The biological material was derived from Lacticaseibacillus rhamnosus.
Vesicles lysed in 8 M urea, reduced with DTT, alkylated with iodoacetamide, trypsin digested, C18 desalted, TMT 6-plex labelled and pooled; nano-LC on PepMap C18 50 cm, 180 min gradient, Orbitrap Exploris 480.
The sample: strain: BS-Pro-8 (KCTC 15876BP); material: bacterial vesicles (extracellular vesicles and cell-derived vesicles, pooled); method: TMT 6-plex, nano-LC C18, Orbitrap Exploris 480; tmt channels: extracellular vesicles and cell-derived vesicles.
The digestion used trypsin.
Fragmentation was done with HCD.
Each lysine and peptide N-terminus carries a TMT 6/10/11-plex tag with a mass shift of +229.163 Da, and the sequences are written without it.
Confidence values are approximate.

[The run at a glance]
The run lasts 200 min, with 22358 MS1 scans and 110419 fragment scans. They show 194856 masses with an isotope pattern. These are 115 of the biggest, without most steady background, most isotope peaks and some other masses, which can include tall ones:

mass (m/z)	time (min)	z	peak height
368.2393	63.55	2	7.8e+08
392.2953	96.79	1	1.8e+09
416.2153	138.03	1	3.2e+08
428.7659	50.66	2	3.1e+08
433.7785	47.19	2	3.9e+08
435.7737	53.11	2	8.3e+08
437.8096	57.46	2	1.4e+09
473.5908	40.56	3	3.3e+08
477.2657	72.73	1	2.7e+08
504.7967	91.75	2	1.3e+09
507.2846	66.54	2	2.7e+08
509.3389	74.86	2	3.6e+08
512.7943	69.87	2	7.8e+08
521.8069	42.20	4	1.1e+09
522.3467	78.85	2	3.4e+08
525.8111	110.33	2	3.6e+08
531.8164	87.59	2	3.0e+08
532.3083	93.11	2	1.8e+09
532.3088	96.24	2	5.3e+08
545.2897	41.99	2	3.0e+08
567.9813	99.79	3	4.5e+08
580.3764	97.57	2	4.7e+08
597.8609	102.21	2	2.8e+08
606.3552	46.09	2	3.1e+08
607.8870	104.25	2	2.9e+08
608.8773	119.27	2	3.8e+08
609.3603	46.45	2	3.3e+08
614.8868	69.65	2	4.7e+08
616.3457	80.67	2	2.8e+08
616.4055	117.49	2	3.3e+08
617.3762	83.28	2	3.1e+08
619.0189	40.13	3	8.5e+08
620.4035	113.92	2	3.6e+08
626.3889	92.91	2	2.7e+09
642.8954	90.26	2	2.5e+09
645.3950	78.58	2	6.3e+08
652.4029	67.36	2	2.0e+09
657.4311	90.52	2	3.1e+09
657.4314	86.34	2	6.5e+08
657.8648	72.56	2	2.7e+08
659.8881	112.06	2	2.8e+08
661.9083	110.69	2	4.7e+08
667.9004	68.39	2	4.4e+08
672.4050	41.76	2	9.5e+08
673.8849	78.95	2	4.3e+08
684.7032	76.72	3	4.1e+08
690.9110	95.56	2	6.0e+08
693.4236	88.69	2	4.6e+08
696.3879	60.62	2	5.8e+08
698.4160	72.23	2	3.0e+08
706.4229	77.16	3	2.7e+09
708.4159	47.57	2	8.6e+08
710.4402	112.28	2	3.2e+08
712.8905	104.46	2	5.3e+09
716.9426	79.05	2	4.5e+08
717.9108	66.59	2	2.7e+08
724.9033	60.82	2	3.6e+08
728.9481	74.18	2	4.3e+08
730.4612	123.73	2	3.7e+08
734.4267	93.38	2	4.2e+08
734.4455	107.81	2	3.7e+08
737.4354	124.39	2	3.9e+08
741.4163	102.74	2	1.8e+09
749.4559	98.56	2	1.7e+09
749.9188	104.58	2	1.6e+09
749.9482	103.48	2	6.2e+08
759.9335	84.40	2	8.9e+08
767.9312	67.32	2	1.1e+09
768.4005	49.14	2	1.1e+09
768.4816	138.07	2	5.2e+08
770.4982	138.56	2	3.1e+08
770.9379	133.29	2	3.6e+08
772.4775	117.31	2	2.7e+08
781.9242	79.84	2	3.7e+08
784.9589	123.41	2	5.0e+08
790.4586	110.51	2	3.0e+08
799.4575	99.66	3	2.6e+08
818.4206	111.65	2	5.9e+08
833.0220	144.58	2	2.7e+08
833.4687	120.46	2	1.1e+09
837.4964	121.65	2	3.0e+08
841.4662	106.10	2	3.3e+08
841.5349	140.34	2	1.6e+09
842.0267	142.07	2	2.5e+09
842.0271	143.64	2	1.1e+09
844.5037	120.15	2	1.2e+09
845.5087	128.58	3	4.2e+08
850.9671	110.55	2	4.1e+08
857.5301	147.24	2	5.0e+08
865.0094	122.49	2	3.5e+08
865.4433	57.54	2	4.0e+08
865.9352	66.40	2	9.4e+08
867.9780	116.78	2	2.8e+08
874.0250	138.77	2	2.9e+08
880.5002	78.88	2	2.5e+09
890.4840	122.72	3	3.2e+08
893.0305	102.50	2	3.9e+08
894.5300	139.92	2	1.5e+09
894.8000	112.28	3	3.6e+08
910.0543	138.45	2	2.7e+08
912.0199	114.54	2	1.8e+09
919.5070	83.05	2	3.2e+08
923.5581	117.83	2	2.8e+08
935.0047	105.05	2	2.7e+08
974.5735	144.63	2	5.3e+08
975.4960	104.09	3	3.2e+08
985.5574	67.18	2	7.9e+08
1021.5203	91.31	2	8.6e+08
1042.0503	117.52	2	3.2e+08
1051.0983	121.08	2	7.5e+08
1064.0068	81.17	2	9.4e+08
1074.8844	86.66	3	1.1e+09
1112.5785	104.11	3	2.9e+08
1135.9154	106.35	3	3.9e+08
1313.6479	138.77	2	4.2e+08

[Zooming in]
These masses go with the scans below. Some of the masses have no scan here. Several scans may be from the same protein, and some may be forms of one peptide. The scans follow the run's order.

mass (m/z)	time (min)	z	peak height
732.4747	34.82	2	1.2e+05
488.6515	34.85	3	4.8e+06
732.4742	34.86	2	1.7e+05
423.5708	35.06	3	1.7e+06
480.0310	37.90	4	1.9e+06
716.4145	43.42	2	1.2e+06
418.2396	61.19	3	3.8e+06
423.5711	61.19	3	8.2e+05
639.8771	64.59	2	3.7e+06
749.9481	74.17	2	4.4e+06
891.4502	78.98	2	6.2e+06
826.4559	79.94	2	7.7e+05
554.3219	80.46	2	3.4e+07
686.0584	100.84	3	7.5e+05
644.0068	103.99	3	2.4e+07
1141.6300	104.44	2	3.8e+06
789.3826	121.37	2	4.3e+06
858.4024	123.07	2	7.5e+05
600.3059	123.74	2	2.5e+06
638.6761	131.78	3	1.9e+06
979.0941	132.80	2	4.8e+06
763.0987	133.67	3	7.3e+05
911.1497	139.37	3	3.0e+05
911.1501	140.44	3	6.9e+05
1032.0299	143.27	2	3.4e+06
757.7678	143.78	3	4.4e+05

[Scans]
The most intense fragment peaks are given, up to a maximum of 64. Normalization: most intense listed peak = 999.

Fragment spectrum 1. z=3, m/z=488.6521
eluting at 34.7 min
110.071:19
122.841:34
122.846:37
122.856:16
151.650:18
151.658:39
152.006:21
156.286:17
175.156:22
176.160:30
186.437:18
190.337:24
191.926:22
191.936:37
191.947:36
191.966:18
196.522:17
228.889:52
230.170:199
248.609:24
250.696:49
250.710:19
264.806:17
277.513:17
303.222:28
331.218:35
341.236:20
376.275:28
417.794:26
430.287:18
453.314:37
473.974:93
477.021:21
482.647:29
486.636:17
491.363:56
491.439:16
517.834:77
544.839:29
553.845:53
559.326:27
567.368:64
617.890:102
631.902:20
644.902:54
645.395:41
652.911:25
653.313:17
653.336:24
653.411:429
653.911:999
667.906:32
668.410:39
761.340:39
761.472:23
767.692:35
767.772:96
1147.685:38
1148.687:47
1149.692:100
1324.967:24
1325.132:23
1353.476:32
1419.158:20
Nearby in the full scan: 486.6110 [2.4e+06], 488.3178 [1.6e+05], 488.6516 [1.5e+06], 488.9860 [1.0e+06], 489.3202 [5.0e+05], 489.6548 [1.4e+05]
Assignments: y1 +K (376.275), y3²⁺ +TK (417.794), y4²⁺ +A (453.314), y5²⁺ +E (517.834), y6²⁺ +V (567.368), b1 +T (331.218), b2 +V (430.287), b3 +E (559.326), b6²⁺ +ATK (544.839), a1 (303.222), p-H2O³⁺ (482.647), cleaved tag (230.170)
Matches:
  TVEATKK 0.90
From: Cell division protein FtsZ (ftsZ, A0A508Z3R2)

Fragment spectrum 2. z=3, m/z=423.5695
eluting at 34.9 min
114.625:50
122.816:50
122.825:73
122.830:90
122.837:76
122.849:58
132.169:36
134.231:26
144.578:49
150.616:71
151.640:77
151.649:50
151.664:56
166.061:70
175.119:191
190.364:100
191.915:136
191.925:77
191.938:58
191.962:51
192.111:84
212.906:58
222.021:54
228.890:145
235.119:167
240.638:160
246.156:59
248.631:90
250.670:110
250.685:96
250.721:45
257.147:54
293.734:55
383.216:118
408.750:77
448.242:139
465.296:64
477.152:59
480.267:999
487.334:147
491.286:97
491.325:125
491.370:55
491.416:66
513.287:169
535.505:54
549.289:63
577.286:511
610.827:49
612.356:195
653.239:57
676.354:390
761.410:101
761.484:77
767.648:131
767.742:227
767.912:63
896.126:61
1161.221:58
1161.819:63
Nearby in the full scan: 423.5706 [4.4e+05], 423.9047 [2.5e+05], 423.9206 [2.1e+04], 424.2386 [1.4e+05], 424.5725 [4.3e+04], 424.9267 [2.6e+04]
Assignments: y1 +R (175.119), y2 +A (246.156), y3 +H (383.216), y3²⁺ (192.111), y4 +P (480.267), y4²⁺ (240.638), b2 +M[Oxidation]A (448.242), b3 +E (577.286), b4 +V (676.354), b3-CH4SO (513.287), b4-CH4SO (612.356), a3 (549.289)
Matches:
  M[Oxidation]AEVIPHAR 0.99
From: Proline iminopeptidase (pepR, A8J6Y0)

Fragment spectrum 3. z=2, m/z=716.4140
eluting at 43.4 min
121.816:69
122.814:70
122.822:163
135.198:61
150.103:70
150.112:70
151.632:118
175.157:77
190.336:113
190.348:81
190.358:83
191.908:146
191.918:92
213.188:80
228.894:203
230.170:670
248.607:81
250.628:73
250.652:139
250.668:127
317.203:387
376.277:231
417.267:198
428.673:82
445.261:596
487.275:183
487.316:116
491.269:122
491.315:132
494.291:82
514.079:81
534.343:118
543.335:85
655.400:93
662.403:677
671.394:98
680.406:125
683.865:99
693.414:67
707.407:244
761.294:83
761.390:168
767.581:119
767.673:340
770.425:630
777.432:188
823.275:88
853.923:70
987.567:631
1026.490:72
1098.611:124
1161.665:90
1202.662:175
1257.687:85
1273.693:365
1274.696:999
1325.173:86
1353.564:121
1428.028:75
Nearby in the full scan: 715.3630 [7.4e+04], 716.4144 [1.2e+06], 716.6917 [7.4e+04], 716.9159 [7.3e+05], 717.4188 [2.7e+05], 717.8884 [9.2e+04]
Assignments: y1 +K (376.277), y3 +GT (534.343), y4 +Q (662.403), y5 +D (777.432), y7 +PL (987.567), y7²⁺ (494.291), b1 +S (317.203), b2 +Q (445.261), b4 +PL (655.400), b5 +D (770.425), a2 (417.267), p-H2O²⁺ (707.407), cleaved tag (230.170)
Matches:
  SQPLDQGTK 0.99
From: NfeD-like C-terminal domain-containing protein (CYJ91_08040, A0AAP8LVR9)

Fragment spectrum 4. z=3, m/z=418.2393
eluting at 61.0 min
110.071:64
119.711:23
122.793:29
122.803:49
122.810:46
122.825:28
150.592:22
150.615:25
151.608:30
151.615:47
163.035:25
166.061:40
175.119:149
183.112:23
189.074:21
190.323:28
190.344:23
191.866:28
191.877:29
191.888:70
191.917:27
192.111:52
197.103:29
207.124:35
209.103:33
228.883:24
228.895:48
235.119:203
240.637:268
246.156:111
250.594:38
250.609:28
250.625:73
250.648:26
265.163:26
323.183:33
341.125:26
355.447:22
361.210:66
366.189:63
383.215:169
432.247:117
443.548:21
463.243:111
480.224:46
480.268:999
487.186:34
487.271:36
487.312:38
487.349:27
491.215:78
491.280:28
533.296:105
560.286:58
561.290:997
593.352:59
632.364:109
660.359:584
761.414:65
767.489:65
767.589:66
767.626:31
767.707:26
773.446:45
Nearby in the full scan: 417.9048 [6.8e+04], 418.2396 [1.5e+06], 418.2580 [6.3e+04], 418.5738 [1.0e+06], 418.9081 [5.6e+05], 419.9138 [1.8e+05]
Compared with scan 2, this peptide measures about 15.99 Da lighter. Shared peaks include scan 2's y1, y2, y3, y3²⁺, y4 and y4²⁺. Shifted by that mass: scan 2's b2 to 432.247, b3 to 561.290, b4 to 660.359.
Assignments: y1 +R (175.119), y2 +A (246.156), y3 +H (383.215), y3²⁺ (192.111), y4 +P (480.268), y4²⁺ (240.637), y5 +I (593.352), b1 +M (361.210), b2 +A (432.247), b3 +E (561.290), b4 +V (660.359), b5 +I (773.446), y3-NH3 (366.189), y4-NH3 (463.243), a3 (533.296), a4 (632.364), PH-CO internal (207.124), HA internal (209.103), PH internal (235.119), immonium H (110.071)
Matches:
  MAEVIPHAR 0.99
From: Proline iminopeptidase (pepR, A8J6Y0)

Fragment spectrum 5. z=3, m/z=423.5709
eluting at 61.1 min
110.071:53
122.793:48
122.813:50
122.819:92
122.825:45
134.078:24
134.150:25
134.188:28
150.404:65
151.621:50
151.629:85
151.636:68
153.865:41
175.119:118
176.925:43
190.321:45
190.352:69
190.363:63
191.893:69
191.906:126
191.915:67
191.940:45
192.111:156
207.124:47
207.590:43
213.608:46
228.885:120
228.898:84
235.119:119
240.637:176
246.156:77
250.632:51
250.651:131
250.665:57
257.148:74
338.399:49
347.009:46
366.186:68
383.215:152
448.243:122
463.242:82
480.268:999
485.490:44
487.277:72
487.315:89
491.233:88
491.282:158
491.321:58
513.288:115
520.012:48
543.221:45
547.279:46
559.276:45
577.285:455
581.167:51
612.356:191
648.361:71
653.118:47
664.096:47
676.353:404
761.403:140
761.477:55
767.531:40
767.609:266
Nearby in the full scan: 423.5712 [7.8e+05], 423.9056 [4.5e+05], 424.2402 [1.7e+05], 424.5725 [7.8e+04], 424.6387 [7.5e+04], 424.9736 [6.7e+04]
Same precursor as scan 2, but 26 min later. Shared peaks include scan 2's b3, b4, y1, y2, y3, y3²⁺, y4 and y4²⁺.
Assignments: y1 +R (175.119), y2 +A (246.156), y3 +H (383.215), y3²⁺ (192.111), y4 +P (480.268), y4²⁺ (240.637), b2 +M[Oxidation]A (448.243), b3 +E (577.285), b4 +V (676.353), y3-NH3 (366.186), y4-NH3 (463.242), b3-CH4SO (513.288), b3-H2O (559.276), b4-CH4SO (612.356), a4 (648.361), PH-CO internal (207.124), PH internal (235.119), immonium H (110.071)
Matches:
  M[Oxidation]AEVIPHAR 0.99
From: Proline iminopeptidase (pepR, A8J6Y0)

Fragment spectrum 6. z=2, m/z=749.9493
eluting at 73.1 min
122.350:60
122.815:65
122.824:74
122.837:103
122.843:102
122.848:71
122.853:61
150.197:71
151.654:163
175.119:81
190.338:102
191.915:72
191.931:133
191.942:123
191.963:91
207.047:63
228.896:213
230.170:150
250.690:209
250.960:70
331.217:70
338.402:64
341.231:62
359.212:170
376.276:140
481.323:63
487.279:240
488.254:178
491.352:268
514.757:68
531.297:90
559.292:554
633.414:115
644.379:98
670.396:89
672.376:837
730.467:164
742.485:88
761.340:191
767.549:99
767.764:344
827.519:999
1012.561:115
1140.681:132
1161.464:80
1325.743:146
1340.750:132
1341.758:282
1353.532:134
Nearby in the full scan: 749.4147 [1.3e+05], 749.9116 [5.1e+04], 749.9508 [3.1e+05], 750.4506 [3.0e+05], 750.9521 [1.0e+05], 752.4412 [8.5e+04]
Assignments: y1 +K (376.276), y4 +SAV (633.414), y5 +P (730.467), y6 +P (827.519), y9 +EAL (1140.681), b1 +E (359.212), b2 +E (488.254), b3 +A (559.292), b4 +L (672.376), a1 (331.217), a3 (531.297), a4 (644.379), cleaved tag (230.170)
Matches:
  EEALPPSAVK 0.99
From: Proline iminopeptidase (pepR, A8J6Y0)

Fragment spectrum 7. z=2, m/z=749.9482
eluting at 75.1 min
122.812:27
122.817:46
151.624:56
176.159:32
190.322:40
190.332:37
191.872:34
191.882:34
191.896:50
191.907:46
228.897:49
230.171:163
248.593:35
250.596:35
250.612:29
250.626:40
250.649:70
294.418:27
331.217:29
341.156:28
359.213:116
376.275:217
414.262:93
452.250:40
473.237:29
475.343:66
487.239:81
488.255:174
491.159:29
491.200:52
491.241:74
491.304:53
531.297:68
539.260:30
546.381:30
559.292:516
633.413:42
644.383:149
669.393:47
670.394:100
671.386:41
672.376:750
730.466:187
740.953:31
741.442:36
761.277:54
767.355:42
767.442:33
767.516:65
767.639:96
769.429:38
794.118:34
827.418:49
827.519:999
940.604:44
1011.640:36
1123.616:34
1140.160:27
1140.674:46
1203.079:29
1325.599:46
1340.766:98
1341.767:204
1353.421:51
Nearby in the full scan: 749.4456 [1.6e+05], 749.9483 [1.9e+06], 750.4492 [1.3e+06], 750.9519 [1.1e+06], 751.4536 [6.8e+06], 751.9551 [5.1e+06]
The same precursor as scan 6, but 2 min later. Recurring here: that scan's b2, b3, b4, y1, y4, y5, y6 and y9.
Assignments: y1 +K (376.275), y2 +V (475.343), y3 +A (546.381), y4 +S (633.413), y5 +P (730.466), y6 +P (827.519), y6²⁺ (414.262), y7 +L (940.604), y8 +A (1011.640), y9 +E (1140.674), b1 +E (359.213), b2 +E (488.255), b3 +A (559.292), b4 +L (672.376), b5 +P (769.429), b9 (1123.616), a1 (331.217), a3 (531.297), a4 (644.383), PPSAV internal (452.250), cleaved tag (230.171)
Matches:
  EEALPPSAVK 0.99
From: Proline iminopeptidase (pepR, A8J6Y0)

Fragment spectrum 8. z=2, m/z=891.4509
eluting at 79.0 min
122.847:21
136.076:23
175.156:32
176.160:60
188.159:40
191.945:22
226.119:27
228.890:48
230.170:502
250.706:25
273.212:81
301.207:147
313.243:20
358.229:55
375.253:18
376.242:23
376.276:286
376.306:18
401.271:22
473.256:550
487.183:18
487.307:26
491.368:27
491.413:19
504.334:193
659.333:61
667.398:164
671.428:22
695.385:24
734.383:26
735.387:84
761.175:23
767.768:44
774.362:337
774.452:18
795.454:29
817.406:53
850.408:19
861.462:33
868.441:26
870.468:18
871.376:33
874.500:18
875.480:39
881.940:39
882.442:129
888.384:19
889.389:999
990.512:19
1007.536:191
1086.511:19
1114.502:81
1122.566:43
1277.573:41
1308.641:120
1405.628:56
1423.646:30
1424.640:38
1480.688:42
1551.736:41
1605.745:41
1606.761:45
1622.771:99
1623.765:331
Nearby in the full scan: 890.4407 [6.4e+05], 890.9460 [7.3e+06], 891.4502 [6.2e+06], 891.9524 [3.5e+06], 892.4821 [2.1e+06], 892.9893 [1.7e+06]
Assignments: y1 +K (376.276), y2 +Q (504.334), y3 +Y (667.398), y4 +Q (795.454), y6 +DP (1007.536), y7 +D (1122.566), y8 +W (1308.641), y10 +GD (1480.688), b1 +A (301.207), b2 +G (358.229), b3 +D (473.256), b4 +W (659.333), b5 +D (774.362), b6 +D (889.389), b8 +PQ (1114.502), b9 +Y (1277.573), b10 +Q (1405.628), y2-NH3 (487.307), y5-NH3 (875.480), y6-NH3 (990.512), b6-H2O (871.376), a1 (273.212), a8 (1086.511), p-H2O²⁺ (881.940), p-NH3²⁺ (882.442), PQ internal (226.119), immonium Y (136.076), cleaved tag (230.170)
Matches:
  AGDWDDPQYQK isolated at M+1 0.99
From: Proline iminopeptidase (pepR, A8J6Y0)

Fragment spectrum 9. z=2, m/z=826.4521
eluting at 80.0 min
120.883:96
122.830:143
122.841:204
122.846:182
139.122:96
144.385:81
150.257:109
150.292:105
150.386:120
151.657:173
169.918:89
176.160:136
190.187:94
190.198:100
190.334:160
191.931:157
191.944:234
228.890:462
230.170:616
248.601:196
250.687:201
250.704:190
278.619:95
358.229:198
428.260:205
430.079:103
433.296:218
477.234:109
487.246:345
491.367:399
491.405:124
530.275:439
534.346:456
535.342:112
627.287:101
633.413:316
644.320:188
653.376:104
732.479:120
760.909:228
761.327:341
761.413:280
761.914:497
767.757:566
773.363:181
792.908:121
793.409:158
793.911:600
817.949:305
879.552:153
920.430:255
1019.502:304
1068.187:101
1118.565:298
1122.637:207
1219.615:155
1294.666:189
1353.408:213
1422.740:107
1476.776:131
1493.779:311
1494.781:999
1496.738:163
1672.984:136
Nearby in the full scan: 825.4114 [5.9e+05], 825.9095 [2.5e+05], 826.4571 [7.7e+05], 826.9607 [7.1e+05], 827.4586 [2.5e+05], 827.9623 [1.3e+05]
Assignments: y2 +GK (433.296), y3 +T (534.346), y4 +V (633.413), y5 +V (732.479), y6 +F (879.552), y8 +NE (1122.637), b1 +Q (358.229), b3 +GD (530.275), b4 +N (644.320), b5 +E (773.363), b6 +F (920.430), b7 +V (1019.502), b8 +V (1118.565), b9 +T (1219.615), b4-NH3 (627.287), p-NH3²⁺ (817.949), cleaved tag (230.170)
Matches:
  QGDNEFVVTGK 0.90
From: Proline iminopeptidase (pepR, A8J6Y0)

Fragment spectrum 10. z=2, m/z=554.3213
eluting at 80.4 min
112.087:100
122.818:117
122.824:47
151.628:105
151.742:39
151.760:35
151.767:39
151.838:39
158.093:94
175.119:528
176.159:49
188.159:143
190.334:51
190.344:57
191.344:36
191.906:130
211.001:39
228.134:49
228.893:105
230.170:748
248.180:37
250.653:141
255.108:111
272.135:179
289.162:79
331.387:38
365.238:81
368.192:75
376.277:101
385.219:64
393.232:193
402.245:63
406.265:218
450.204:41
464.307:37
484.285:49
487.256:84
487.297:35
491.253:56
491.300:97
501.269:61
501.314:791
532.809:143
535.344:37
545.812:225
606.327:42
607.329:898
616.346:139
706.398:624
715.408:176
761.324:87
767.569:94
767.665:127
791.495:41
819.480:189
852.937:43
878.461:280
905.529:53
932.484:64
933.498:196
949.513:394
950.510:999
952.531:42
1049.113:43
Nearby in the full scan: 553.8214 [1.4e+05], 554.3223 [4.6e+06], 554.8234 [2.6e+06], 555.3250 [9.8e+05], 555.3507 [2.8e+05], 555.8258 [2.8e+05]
Assignments: y1 +R (175.119), y2 +N (289.162), y3 +L (402.245), y4 +V (501.314), y5 +D (616.346), y6 +V (715.408), b1 +Y (393.232), b3 +VD (607.329), b4 +V (706.398), b5 +L (819.480), y1-NH3 (158.093), y2-NH3 (272.135), y3-NH3 (385.219), y4-NH3 (484.285), a1 (365.238), a2 (464.307), p-NH3²⁺ (545.812), LN internal (228.134), immonium R-NH3 (112.087), cleaved tag (230.170)
Matches:
  YVDVLNR 0.99
From: Proline iminopeptidase (pepR, A8J6Y0)

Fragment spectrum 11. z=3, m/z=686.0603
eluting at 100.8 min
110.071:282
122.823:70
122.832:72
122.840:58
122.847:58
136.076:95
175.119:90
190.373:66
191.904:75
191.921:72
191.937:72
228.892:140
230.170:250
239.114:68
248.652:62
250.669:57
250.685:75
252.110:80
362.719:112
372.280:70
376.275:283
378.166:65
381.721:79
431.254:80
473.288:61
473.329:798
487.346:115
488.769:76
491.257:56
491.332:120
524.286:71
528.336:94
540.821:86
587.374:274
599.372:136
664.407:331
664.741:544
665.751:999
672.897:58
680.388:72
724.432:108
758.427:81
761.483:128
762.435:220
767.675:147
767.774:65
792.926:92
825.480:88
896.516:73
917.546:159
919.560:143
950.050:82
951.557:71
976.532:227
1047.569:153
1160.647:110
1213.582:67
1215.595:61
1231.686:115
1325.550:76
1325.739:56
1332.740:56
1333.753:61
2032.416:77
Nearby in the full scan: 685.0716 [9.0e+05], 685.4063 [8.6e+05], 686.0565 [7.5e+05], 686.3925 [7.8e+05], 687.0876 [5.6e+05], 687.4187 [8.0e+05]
Assignments: y1 +K (376.275), y2 +P (473.329), y3 +N (587.374), y4 +H (724.432), y4²⁺ (362.719), y5 +T (825.480), y6 +A (896.516), y8²⁺ +AL (540.821), b3 +QGI (528.336), b4 +A (599.372), b5 +Y (762.435), b7 +VD (976.532), b8 +A (1047.569), b9 +L (1160.647), b10 +A (1231.686), b11 +T (1332.740), p-NH3³⁺ (680.388), YVD internal (378.166), immonium H (110.071), immonium Y (136.076), cleaved tag (230.170), b11 iso1 (1333.753)
Matches:
  QGIAYVDALATHNPK 0.99
From: NfeD-like C-terminal domain-containing protein (CYJ91_08040, A0AAP8LVR9)

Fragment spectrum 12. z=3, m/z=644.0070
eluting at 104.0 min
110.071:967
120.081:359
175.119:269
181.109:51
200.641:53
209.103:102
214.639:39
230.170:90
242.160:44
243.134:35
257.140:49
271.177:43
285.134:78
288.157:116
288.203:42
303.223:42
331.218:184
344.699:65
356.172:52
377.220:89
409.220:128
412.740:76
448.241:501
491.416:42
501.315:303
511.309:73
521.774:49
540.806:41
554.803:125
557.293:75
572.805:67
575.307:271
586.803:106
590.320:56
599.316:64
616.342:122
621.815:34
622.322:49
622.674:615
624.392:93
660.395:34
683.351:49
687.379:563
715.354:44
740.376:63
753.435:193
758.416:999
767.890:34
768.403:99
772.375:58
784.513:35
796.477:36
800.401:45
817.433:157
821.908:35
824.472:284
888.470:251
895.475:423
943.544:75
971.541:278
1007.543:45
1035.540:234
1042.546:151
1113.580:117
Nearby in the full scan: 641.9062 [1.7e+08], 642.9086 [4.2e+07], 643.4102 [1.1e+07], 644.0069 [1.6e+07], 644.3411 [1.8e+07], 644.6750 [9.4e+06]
Assignments: y1 +R (175.119), y2 +L (288.203), y4 +NV (501.315), y5 +D (616.342), y6 +A (687.379), y7 +A (758.416), y8 +H (895.475), y8²⁺ (448.241), y9 +F (1042.546), y9²⁺ (521.774), y10 +A (1113.580), y10²⁺ (557.293), y11²⁺ +E (621.815), y14²⁺ +PM[Oxidation]L (800.401), b1 +T (331.218), b3 +PM[Oxidation] (575.307), b5 +LE (817.433), b6 +A (888.470), b7 +F (1035.540), b8²⁺ +H (586.803), b9²⁺ +A (622.322), b11²⁺ +AD (715.354), b12²⁺ +N (772.375), b13²⁺ +V (821.908), y2-NH3 (271.177), y5-NH3 (599.316), y14-CH4SO²⁺ (768.403), b3-CH4SO (511.309), b4-CH4SO (624.392), b5-CH4SO (753.435), b6-CH4SO (824.472), b7-CH4SO (971.541), a1 (303.223), a7 (1007.543), p-CH4SO³⁺ (622.674), HA-CO internal (181.109), HA internal (209.103), LE internal (243.134), FH-CO internal (257.140), FH internal (285.134), AFH internal (356.172), immonium H (110.071), immonium F (120.081), cleaved tag (230.170)
Matches:
  TPM[Oxidation]LEAFHAADNVLR 0.99
From: Cell division protein FtsZ (ftsZ, A0A508Z3R2)

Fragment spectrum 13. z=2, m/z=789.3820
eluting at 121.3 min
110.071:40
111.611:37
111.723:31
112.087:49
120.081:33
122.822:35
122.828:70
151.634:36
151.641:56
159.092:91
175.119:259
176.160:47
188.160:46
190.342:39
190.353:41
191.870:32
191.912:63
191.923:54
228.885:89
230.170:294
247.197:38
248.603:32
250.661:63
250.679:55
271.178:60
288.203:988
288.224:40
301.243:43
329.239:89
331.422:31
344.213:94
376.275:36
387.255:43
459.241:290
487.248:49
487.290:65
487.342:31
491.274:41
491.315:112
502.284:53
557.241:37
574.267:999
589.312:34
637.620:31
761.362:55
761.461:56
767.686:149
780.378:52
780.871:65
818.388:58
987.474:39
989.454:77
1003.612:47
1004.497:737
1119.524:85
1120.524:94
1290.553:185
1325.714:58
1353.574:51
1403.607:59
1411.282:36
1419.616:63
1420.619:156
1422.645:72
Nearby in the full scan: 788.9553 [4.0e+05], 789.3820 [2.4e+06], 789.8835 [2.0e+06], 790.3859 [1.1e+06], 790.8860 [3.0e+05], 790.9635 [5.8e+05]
Assignments: y1 +R (175.119), y2 +L (288.203), y4 +WD (589.312), y8 (1004.497), y9 +D (1119.524), b1 +N (344.213), b2 +D (459.241), b3 +D (574.267), b5 +PF (818.388), b7 +GN (989.454), b9 +WD (1290.553), y2-NH3 (271.178), y8-NH3 (987.474), b3-NH3 (557.241), p-H2O²⁺ (780.378), p-NH3²⁺ (780.871), immonium R-NH3 (112.087), immonium F (120.081), immonium W (159.092), cleaved tag (230.170), y9 iso1 (1120.524)
Matches:
  NDDPFGNWDLR 0.99
From: Cell division protein FtsZ (ftsZ, A0A508Z3R2)

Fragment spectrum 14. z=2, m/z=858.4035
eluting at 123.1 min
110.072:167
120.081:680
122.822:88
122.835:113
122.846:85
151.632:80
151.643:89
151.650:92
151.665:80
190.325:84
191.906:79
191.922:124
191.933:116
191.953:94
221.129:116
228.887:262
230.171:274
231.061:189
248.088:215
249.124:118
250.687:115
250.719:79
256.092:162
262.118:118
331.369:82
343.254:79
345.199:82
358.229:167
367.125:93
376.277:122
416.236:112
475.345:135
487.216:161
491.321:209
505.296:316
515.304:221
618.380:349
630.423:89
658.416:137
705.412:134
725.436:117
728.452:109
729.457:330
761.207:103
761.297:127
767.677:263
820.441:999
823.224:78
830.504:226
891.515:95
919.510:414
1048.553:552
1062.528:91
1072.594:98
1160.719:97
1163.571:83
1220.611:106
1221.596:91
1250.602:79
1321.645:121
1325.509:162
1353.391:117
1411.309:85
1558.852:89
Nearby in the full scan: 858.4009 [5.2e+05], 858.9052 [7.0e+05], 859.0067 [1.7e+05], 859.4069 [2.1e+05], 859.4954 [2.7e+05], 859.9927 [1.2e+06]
Assignments: y2 +ND (248.088), b1 +Q (358.229), b2 +F (505.296), b3 +I (618.380), b4 +S (705.412), b5 +D (820.441), b6 +V (919.510), b7 +E (1048.553), b8 +N[Deamidated] (1163.571), b9 +G (1220.611), b10 +T (1321.645), y2-NH3 (231.061), a6 (891.515), TF-CO internal (221.129), TF internal (249.124), FN internal (262.118), immonium F (120.081), cleaved tag (230.171)
Matches:
  QFISDVEN[Deamidated]GTFND 0.99
From: Proline iminopeptidase (pepR, A8J6Y0)

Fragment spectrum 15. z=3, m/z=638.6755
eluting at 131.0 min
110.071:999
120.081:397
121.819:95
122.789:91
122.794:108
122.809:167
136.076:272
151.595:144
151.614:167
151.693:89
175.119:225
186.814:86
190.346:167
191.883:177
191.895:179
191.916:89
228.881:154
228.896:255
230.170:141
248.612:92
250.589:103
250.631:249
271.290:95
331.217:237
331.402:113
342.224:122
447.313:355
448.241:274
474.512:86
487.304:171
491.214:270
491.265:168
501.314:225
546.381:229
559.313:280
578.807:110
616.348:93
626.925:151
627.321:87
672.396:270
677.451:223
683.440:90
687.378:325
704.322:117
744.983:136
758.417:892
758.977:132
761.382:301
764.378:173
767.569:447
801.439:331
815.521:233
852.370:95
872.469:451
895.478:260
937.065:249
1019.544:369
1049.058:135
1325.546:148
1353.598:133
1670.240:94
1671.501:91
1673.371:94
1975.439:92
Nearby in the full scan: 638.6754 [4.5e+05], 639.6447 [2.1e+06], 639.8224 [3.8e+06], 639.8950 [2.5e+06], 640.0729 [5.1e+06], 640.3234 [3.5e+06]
Compared with scan 12, this peptide measures about 15.99 Da lighter. Shared peaks include scan 12's b1, y1, y4, y5, y6, y7, y8 and y8²⁺. Moved by the same mass, divided by the ion's charge: that scan's b3 to 559.313, b5 to 801.439, b6 to 872.469, b7 to 1019.544, b8²⁺ to 578.807.
Assignments: y1 +R (175.119), y4 +NVL (501.314), y5 +D (616.348), y6 +A (687.378), y7 +A (758.417), y8 +H (895.478), y8²⁺ (448.241), b1 +T (331.217), b3 +PM (559.313), b4 +L (672.396), b5 +E (801.439), b6 +A (872.469), b7 +F (1019.544), b8²⁺ +H (578.807), b12²⁺ (764.378), immonium H (110.071), immonium F (120.081), cleaved tag (230.170)
Matches:
  TPMLEAFHAADNVLR 0.99
From: Cell division protein FtsZ (ftsZ, A0A508Z3R2)

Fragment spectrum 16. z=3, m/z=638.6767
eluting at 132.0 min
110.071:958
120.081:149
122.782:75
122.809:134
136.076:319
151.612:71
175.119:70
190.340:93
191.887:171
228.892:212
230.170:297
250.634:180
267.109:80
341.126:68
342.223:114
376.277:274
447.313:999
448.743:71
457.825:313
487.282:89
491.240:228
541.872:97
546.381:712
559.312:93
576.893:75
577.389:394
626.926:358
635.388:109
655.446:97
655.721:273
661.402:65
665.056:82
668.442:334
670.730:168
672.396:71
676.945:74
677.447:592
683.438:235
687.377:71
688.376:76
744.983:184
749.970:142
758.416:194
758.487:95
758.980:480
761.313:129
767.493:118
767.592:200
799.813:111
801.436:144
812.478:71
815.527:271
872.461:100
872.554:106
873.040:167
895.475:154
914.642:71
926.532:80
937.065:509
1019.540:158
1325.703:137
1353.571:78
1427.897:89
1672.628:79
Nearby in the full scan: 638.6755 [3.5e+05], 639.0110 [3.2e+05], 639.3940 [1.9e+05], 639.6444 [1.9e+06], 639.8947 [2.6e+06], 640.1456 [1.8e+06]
The same precursor as scan 15. Recurring here: scan 15's b3, b4, b5, b7, y1, y6, y7 and y8.
Assignments: y1 +R (175.119), y6 (687.377), y7 +A (758.416), y8 +H (895.475), b3 +TPM (559.312), b4 +L (672.396), b5 +E (801.436), b7 +AF (1019.540), immonium H (110.071), immonium F (120.081), cleaved tag (230.170)
Matches:
  TPMLEAFHAADNVLR 0.99
From: Cell division protein FtsZ (ftsZ, A0A508Z3R2)
Apparently also in the isolation window: ITIKPAAVTYLNEHVAK, 4+, precursor 639.64. Ions: y1 (376.277), y2 (447.313), y3 (546.381), y4 (683.438), y5 (812.478), b4 (914.642)

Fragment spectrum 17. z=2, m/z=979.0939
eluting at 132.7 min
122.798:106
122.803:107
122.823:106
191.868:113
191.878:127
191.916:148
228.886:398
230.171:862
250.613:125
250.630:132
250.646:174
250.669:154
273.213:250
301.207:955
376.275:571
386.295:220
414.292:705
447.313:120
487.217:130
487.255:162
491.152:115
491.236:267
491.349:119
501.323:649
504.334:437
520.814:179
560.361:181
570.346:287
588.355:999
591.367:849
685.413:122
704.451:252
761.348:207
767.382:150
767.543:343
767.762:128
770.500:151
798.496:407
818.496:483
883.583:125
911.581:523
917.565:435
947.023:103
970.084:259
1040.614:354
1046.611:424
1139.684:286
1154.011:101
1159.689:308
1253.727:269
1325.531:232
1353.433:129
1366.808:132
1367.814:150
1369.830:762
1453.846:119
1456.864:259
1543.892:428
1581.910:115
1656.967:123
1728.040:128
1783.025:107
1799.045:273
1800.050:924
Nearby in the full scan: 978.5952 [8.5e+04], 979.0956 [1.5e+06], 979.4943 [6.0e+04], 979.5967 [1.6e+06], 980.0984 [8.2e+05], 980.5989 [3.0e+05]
Assignments: y1 +K (376.275), y2 +A (447.313), y3 +G (504.334), y4 +S (591.367), y5 +I (704.451), y6 +N (818.496), y7 +V (917.565), y8 +E (1046.611), y9 +L (1159.689), y11 +PL (1369.830), y12 +S (1456.864), y13 +S (1543.892), y14 +I (1656.967), b1 +A (301.207), b2 +I (414.292), b3 +S (501.323), b4 +S (588.355), b5 +P (685.413), b6 +L (798.496), b7 +L (911.581), b8 +E (1040.614), b9 +V (1139.684), b10 +N (1253.727), b11 +I (1366.808), b12 +S (1453.846), b14 +GA (1581.910), b4-H2O (570.346), a1 (273.213), a2 (386.295), a4 (560.361), a6 (770.500), a7 (883.583), p-H2O²⁺ (970.084), cleaved tag (230.171), b11 iso1 (1367.814)
Matches:
  AISSPLLEVNISGAK 0.99
From: Cell division protein FtsZ (ftsZ, A0A508Z3R2)

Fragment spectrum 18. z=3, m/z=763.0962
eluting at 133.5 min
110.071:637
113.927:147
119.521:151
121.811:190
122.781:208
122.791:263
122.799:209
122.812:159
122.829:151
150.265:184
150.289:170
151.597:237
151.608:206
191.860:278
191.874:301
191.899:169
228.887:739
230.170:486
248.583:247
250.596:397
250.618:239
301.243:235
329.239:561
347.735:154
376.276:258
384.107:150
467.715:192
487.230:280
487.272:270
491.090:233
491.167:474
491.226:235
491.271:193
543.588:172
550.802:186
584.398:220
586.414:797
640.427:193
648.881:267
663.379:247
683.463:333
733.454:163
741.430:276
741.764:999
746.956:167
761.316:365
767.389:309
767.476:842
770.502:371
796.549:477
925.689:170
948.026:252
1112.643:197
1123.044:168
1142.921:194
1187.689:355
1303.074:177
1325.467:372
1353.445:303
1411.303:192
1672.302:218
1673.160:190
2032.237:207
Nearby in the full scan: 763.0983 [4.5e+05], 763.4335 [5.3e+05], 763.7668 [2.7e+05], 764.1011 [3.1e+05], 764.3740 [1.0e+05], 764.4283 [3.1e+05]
Assignments: y1 +K (376.276), y3 +PL (586.414), y4 +M[Oxidation] (733.454), y7²⁺ +HET (550.802), b1 +V (329.239), b4 +PTL (640.427), b9 (1187.689), y5-CH4SO (770.502), a1 (301.243), p-CH4SO³⁺ (741.764), immonium H (110.071), cleaved tag (230.170)
Matches:
  VPTLLTFGEHETM[Oxidation]PLK 0.90
From: Proline iminopeptidase (pepR, A8J6Y0)

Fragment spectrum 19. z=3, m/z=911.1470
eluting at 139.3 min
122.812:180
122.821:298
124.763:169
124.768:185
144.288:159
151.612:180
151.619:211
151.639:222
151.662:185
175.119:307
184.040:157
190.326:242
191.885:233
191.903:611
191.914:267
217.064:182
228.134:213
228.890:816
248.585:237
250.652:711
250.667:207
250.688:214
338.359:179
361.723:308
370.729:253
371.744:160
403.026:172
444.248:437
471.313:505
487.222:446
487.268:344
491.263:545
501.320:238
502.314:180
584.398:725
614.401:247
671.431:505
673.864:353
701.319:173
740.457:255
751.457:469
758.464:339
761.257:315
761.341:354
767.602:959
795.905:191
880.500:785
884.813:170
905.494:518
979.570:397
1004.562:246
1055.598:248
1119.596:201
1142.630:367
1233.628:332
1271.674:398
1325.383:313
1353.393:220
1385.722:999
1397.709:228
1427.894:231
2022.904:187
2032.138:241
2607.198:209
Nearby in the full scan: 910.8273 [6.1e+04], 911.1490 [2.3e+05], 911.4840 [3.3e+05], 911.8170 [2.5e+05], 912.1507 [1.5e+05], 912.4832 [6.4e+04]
Assignments: y1 +R (175.119), y4 +NLV (501.320), y5 +I (614.401), y6 +H (751.457), y7 +E (880.500), y8 +V (979.570), y9 +Y (1142.630), y10 +E (1271.674), y11 +N (1385.722), b3 +GAI (471.313), b4 +I (584.398), b5 +S (671.431), b6 +S (758.464), b7 +M[Oxidation] (905.494), b8 +V (1004.562), b9 +D (1119.596), b10 +N (1233.628), b6-H2O (740.457), b9-CH4SO (1055.598)
Matches:
  GAIISSM[Oxidation]VDNINEYVEHINLVR 0.99
From: Proline iminopeptidase (pepR, A8J6Y0)

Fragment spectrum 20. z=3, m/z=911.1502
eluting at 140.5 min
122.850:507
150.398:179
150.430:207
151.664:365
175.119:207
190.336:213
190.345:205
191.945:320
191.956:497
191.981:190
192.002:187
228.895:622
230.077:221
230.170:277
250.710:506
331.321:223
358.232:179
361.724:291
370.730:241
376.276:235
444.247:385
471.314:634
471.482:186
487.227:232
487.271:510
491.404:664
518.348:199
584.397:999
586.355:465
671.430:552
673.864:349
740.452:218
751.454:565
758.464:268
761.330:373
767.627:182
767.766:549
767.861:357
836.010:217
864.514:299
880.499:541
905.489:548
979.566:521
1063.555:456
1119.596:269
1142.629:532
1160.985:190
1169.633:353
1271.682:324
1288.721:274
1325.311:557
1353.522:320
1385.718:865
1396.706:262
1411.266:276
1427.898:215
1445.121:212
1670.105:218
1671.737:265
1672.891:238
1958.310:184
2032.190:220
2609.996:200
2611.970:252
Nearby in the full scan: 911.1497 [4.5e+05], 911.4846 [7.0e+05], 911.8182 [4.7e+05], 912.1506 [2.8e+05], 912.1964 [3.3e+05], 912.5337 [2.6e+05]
Same precursor as scan 19. Recurring here: that scan's b9, y1, y6, y7, y8, y9, y10 and y11.
Assignments: y1 +R (175.119), y6 (751.454), y7 +E (880.499), y8 +V (979.566), y9 +Y (1142.629), y10 +E (1271.682), y11 +N (1385.718), b2 +GA (358.232), b3 +I (471.314), b4 +I (584.397), b5 +S (671.430), b6 +S (758.464), b7 +M[Oxidation] (905.489), b9 +VD (1119.596), b6-H2O (740.452), b10-CH4SO (1169.633), cleaved tag (230.170)
Matches:
  GAIISSM[Oxidation]VDNINEYVEHINLVR 0.99
From: Proline iminopeptidase (pepR, A8J6Y0)

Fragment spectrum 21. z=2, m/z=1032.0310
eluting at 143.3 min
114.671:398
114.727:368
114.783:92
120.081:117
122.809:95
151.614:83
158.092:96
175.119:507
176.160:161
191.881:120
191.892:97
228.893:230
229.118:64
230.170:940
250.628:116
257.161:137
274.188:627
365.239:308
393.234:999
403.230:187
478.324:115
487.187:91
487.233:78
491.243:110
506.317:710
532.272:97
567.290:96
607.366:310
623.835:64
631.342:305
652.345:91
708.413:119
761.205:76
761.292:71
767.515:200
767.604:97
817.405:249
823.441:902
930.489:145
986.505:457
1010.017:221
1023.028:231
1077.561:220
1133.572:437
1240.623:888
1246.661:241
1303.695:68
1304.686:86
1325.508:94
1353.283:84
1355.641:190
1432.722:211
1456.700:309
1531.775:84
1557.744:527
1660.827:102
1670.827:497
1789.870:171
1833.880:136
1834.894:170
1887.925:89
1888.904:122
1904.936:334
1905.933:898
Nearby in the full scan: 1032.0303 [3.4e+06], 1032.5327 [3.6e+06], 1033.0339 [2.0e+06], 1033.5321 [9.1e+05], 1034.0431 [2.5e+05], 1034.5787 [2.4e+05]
Assignments: y1 +R (175.119), y2 +V (274.188), y3 +E (403.230), y4 +E (532.272), y5 +V (631.342), y7 +GE (817.405), y8 +L (930.489), y9 +F (1077.561), y10 +Y (1240.623), y11 +D (1355.641), y12 +T (1456.700), y13 +T (1557.744), y14 +L (1670.827), b1 +Y (393.234), b2 +L (506.317), b3 +T (607.366), b4 +T (708.413), b5 +D (823.441), b6 +Y (986.505), b7 +F (1133.572), b8 +L (1246.661), b10 +GE (1432.722), b12 +VE (1660.827), b13 +E (1789.870), y1-NH3 (158.092), y2-NH3 (257.161), a1 (365.239), a2 (478.324), p-H2O²⁺ (1023.028), EV internal (229.118), immonium F (120.081), cleaved tag (230.170)
Matches:
  YLTTDYFLGEVEEVR 0.99
From: Proline iminopeptidase (pepR, A8J6Y0)

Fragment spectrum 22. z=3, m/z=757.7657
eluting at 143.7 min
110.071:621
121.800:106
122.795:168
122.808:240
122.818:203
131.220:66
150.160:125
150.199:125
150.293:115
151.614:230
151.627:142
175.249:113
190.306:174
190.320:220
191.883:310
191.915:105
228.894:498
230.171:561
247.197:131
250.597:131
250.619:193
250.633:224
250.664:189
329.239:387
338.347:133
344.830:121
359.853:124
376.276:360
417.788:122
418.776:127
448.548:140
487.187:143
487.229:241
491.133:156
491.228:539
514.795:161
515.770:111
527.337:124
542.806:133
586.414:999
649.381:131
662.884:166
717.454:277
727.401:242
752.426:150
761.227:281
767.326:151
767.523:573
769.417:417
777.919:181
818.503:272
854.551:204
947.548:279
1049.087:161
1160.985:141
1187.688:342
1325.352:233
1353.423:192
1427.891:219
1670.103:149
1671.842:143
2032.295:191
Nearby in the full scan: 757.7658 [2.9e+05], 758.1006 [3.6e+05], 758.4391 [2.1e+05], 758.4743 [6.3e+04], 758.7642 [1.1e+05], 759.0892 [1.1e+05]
Against scan 18, the neutral mass is about 15.99 Da lighter. Shared peaks include that scan's b1, b9, y1 and y3. Moved by the same mass, divided by the ion's charge: that scan's y4 to 717.454, y7²⁺ to 542.806.
Assignments: y1 +K (376.276), y3 +PL (586.414), y4 +M (717.454), y5 +T (818.503), y6 +E (947.548), y7²⁺ +H (542.806), b1 +V (329.239), b3 +PT (527.337), b6 +LLT (854.551), b9 +FGE (1187.688), b10²⁺ +H (662.884), b11²⁺ +E (727.401), b12²⁺ +T (777.919), immonium H (110.071), cleaved tag (230.171)
Matches:
  VPTLLTFGEHETMPLK 0.99
From: Proline iminopeptidase (pepR, A8J6Y0)

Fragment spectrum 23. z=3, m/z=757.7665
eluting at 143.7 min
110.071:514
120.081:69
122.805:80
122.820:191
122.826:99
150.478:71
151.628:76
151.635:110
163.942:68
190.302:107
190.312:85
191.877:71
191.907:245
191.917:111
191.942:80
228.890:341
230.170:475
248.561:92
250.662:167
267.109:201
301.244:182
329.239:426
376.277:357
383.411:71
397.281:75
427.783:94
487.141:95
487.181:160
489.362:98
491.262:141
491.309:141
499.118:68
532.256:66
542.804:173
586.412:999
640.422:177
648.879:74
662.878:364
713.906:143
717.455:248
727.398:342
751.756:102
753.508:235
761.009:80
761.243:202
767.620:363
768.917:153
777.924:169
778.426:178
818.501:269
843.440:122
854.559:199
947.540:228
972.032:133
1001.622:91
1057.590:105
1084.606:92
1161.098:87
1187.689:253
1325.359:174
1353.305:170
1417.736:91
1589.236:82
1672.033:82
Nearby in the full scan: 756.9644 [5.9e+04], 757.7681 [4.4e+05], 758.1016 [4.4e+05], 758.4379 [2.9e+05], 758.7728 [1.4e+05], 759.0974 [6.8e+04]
The same precursor as scan 22 and at about the same time. Shared peaks include that scan's b11²⁺, b12²⁺, y1, y3, y4, y5, y6 and y7²⁺.
Assignments: y1 +K (376.277), y2 +L (489.362), y3 +P (586.412), y4 +M (717.455), y5 +T (818.501), y6 +E (947.540), y7 +H (1084.606), y7²⁺ (542.804), y10 +FGE (1417.736), y15²⁺ (972.032), b1 +V (329.239), b4 +PTL (640.422), b5 +L (753.508), b6 +T (854.559), b7 +F (1001.622), b9 +GE (1187.689), b10²⁺ +H (662.878), b11²⁺ +E (727.398), b12²⁺ +T (777.924), b13²⁺ +M (843.440), b12-H2O²⁺ (768.917), a1 (301.244), p-H2O³⁺ (751.756), EH internal (267.109), immonium H (110.071), immonium F (120.081), cleaved tag (230.170), b12²⁺ iso1 (778.426)
Matches:
  VPTLLTFGEHETMPLK 0.99
From: Proline iminopeptidase (pepR, A8J6Y0)

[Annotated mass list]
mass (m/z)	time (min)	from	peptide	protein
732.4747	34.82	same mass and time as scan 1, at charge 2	TVEATKK	ftsZ
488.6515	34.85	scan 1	TVEATKK	ftsZ
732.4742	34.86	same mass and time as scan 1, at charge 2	TVEATKK	ftsZ
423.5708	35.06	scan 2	M[Oxidation]AEVIPHAR	pepR
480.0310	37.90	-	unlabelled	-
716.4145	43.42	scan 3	SQPLDQGTK	NfeD-like C-terminal domain-containing protein (A0AAP8LVR9)
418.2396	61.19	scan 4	MAEVIPHAR	pepR
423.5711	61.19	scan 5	M[Oxidation]AEVIPHAR	pepR
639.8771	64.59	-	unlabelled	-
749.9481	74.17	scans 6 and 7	EEALPPSAVK	pepR
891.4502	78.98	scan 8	AGDWDDPQYQK isolated at M+1	pepR
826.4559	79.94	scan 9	QGDNEFVVTGK	pepR
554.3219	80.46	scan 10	YVDVLNR	pepR
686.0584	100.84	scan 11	QGIAYVDALATHNPK	NfeD-like C-terminal domain-containing protein (A0AAP8LVR9)
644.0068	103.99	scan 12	TPM[Oxidation]LEAFHAADNVLR	ftsZ
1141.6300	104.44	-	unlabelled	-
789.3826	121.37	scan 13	NDDPFGNWDLR	ftsZ
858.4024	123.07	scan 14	QFISDVEN[Deamidated]GTFND	pepR
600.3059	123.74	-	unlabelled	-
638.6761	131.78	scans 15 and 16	TPMLEAFHAADNVLR	ftsZ
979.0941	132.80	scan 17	AISSPLLEVNISGAK	ftsZ
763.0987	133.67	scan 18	VPTLLTFGEHETM[Oxidation]PLK	pepR
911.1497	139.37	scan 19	GAIISSM[Oxidation]VDNINEYVEHINLVR	pepR
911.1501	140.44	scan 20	GAIISSM[Oxidation]VDNINEYVEHINLVR	pepR
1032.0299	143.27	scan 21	YLTTDYFLGEVEEVR	pepR
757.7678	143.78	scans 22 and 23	VPTLLTFGEHETMPLK	pepR

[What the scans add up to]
- Scans 1, 12, 13, 15, 16 and 17: 4 peptides of Cell division protein FtsZ (ftsZ, A0A508Z3R2). These scans cover residues 178-192, 238-259 and 362-372 of its 421 residues.
- Scans 2, 4, 5, 6, 7, 8, 9, 10, 14, 18, 19, 20, 21, 22 and 23: 9 peptides of Proline iminopeptidase (pepR, A8J6Y0). These scans cover residues 81-95, 128-159, 167-184, 211-221, 236-251, 256-264 and 289-301 of its 301 residues.
- Scans 3 and 11: 2 peptides of NfeD-like C-terminal domain-containing protein (CYJ91_08040, A0AAP8LVR9). These scans cover residues 99-107 and 115-129 of its 137 residues.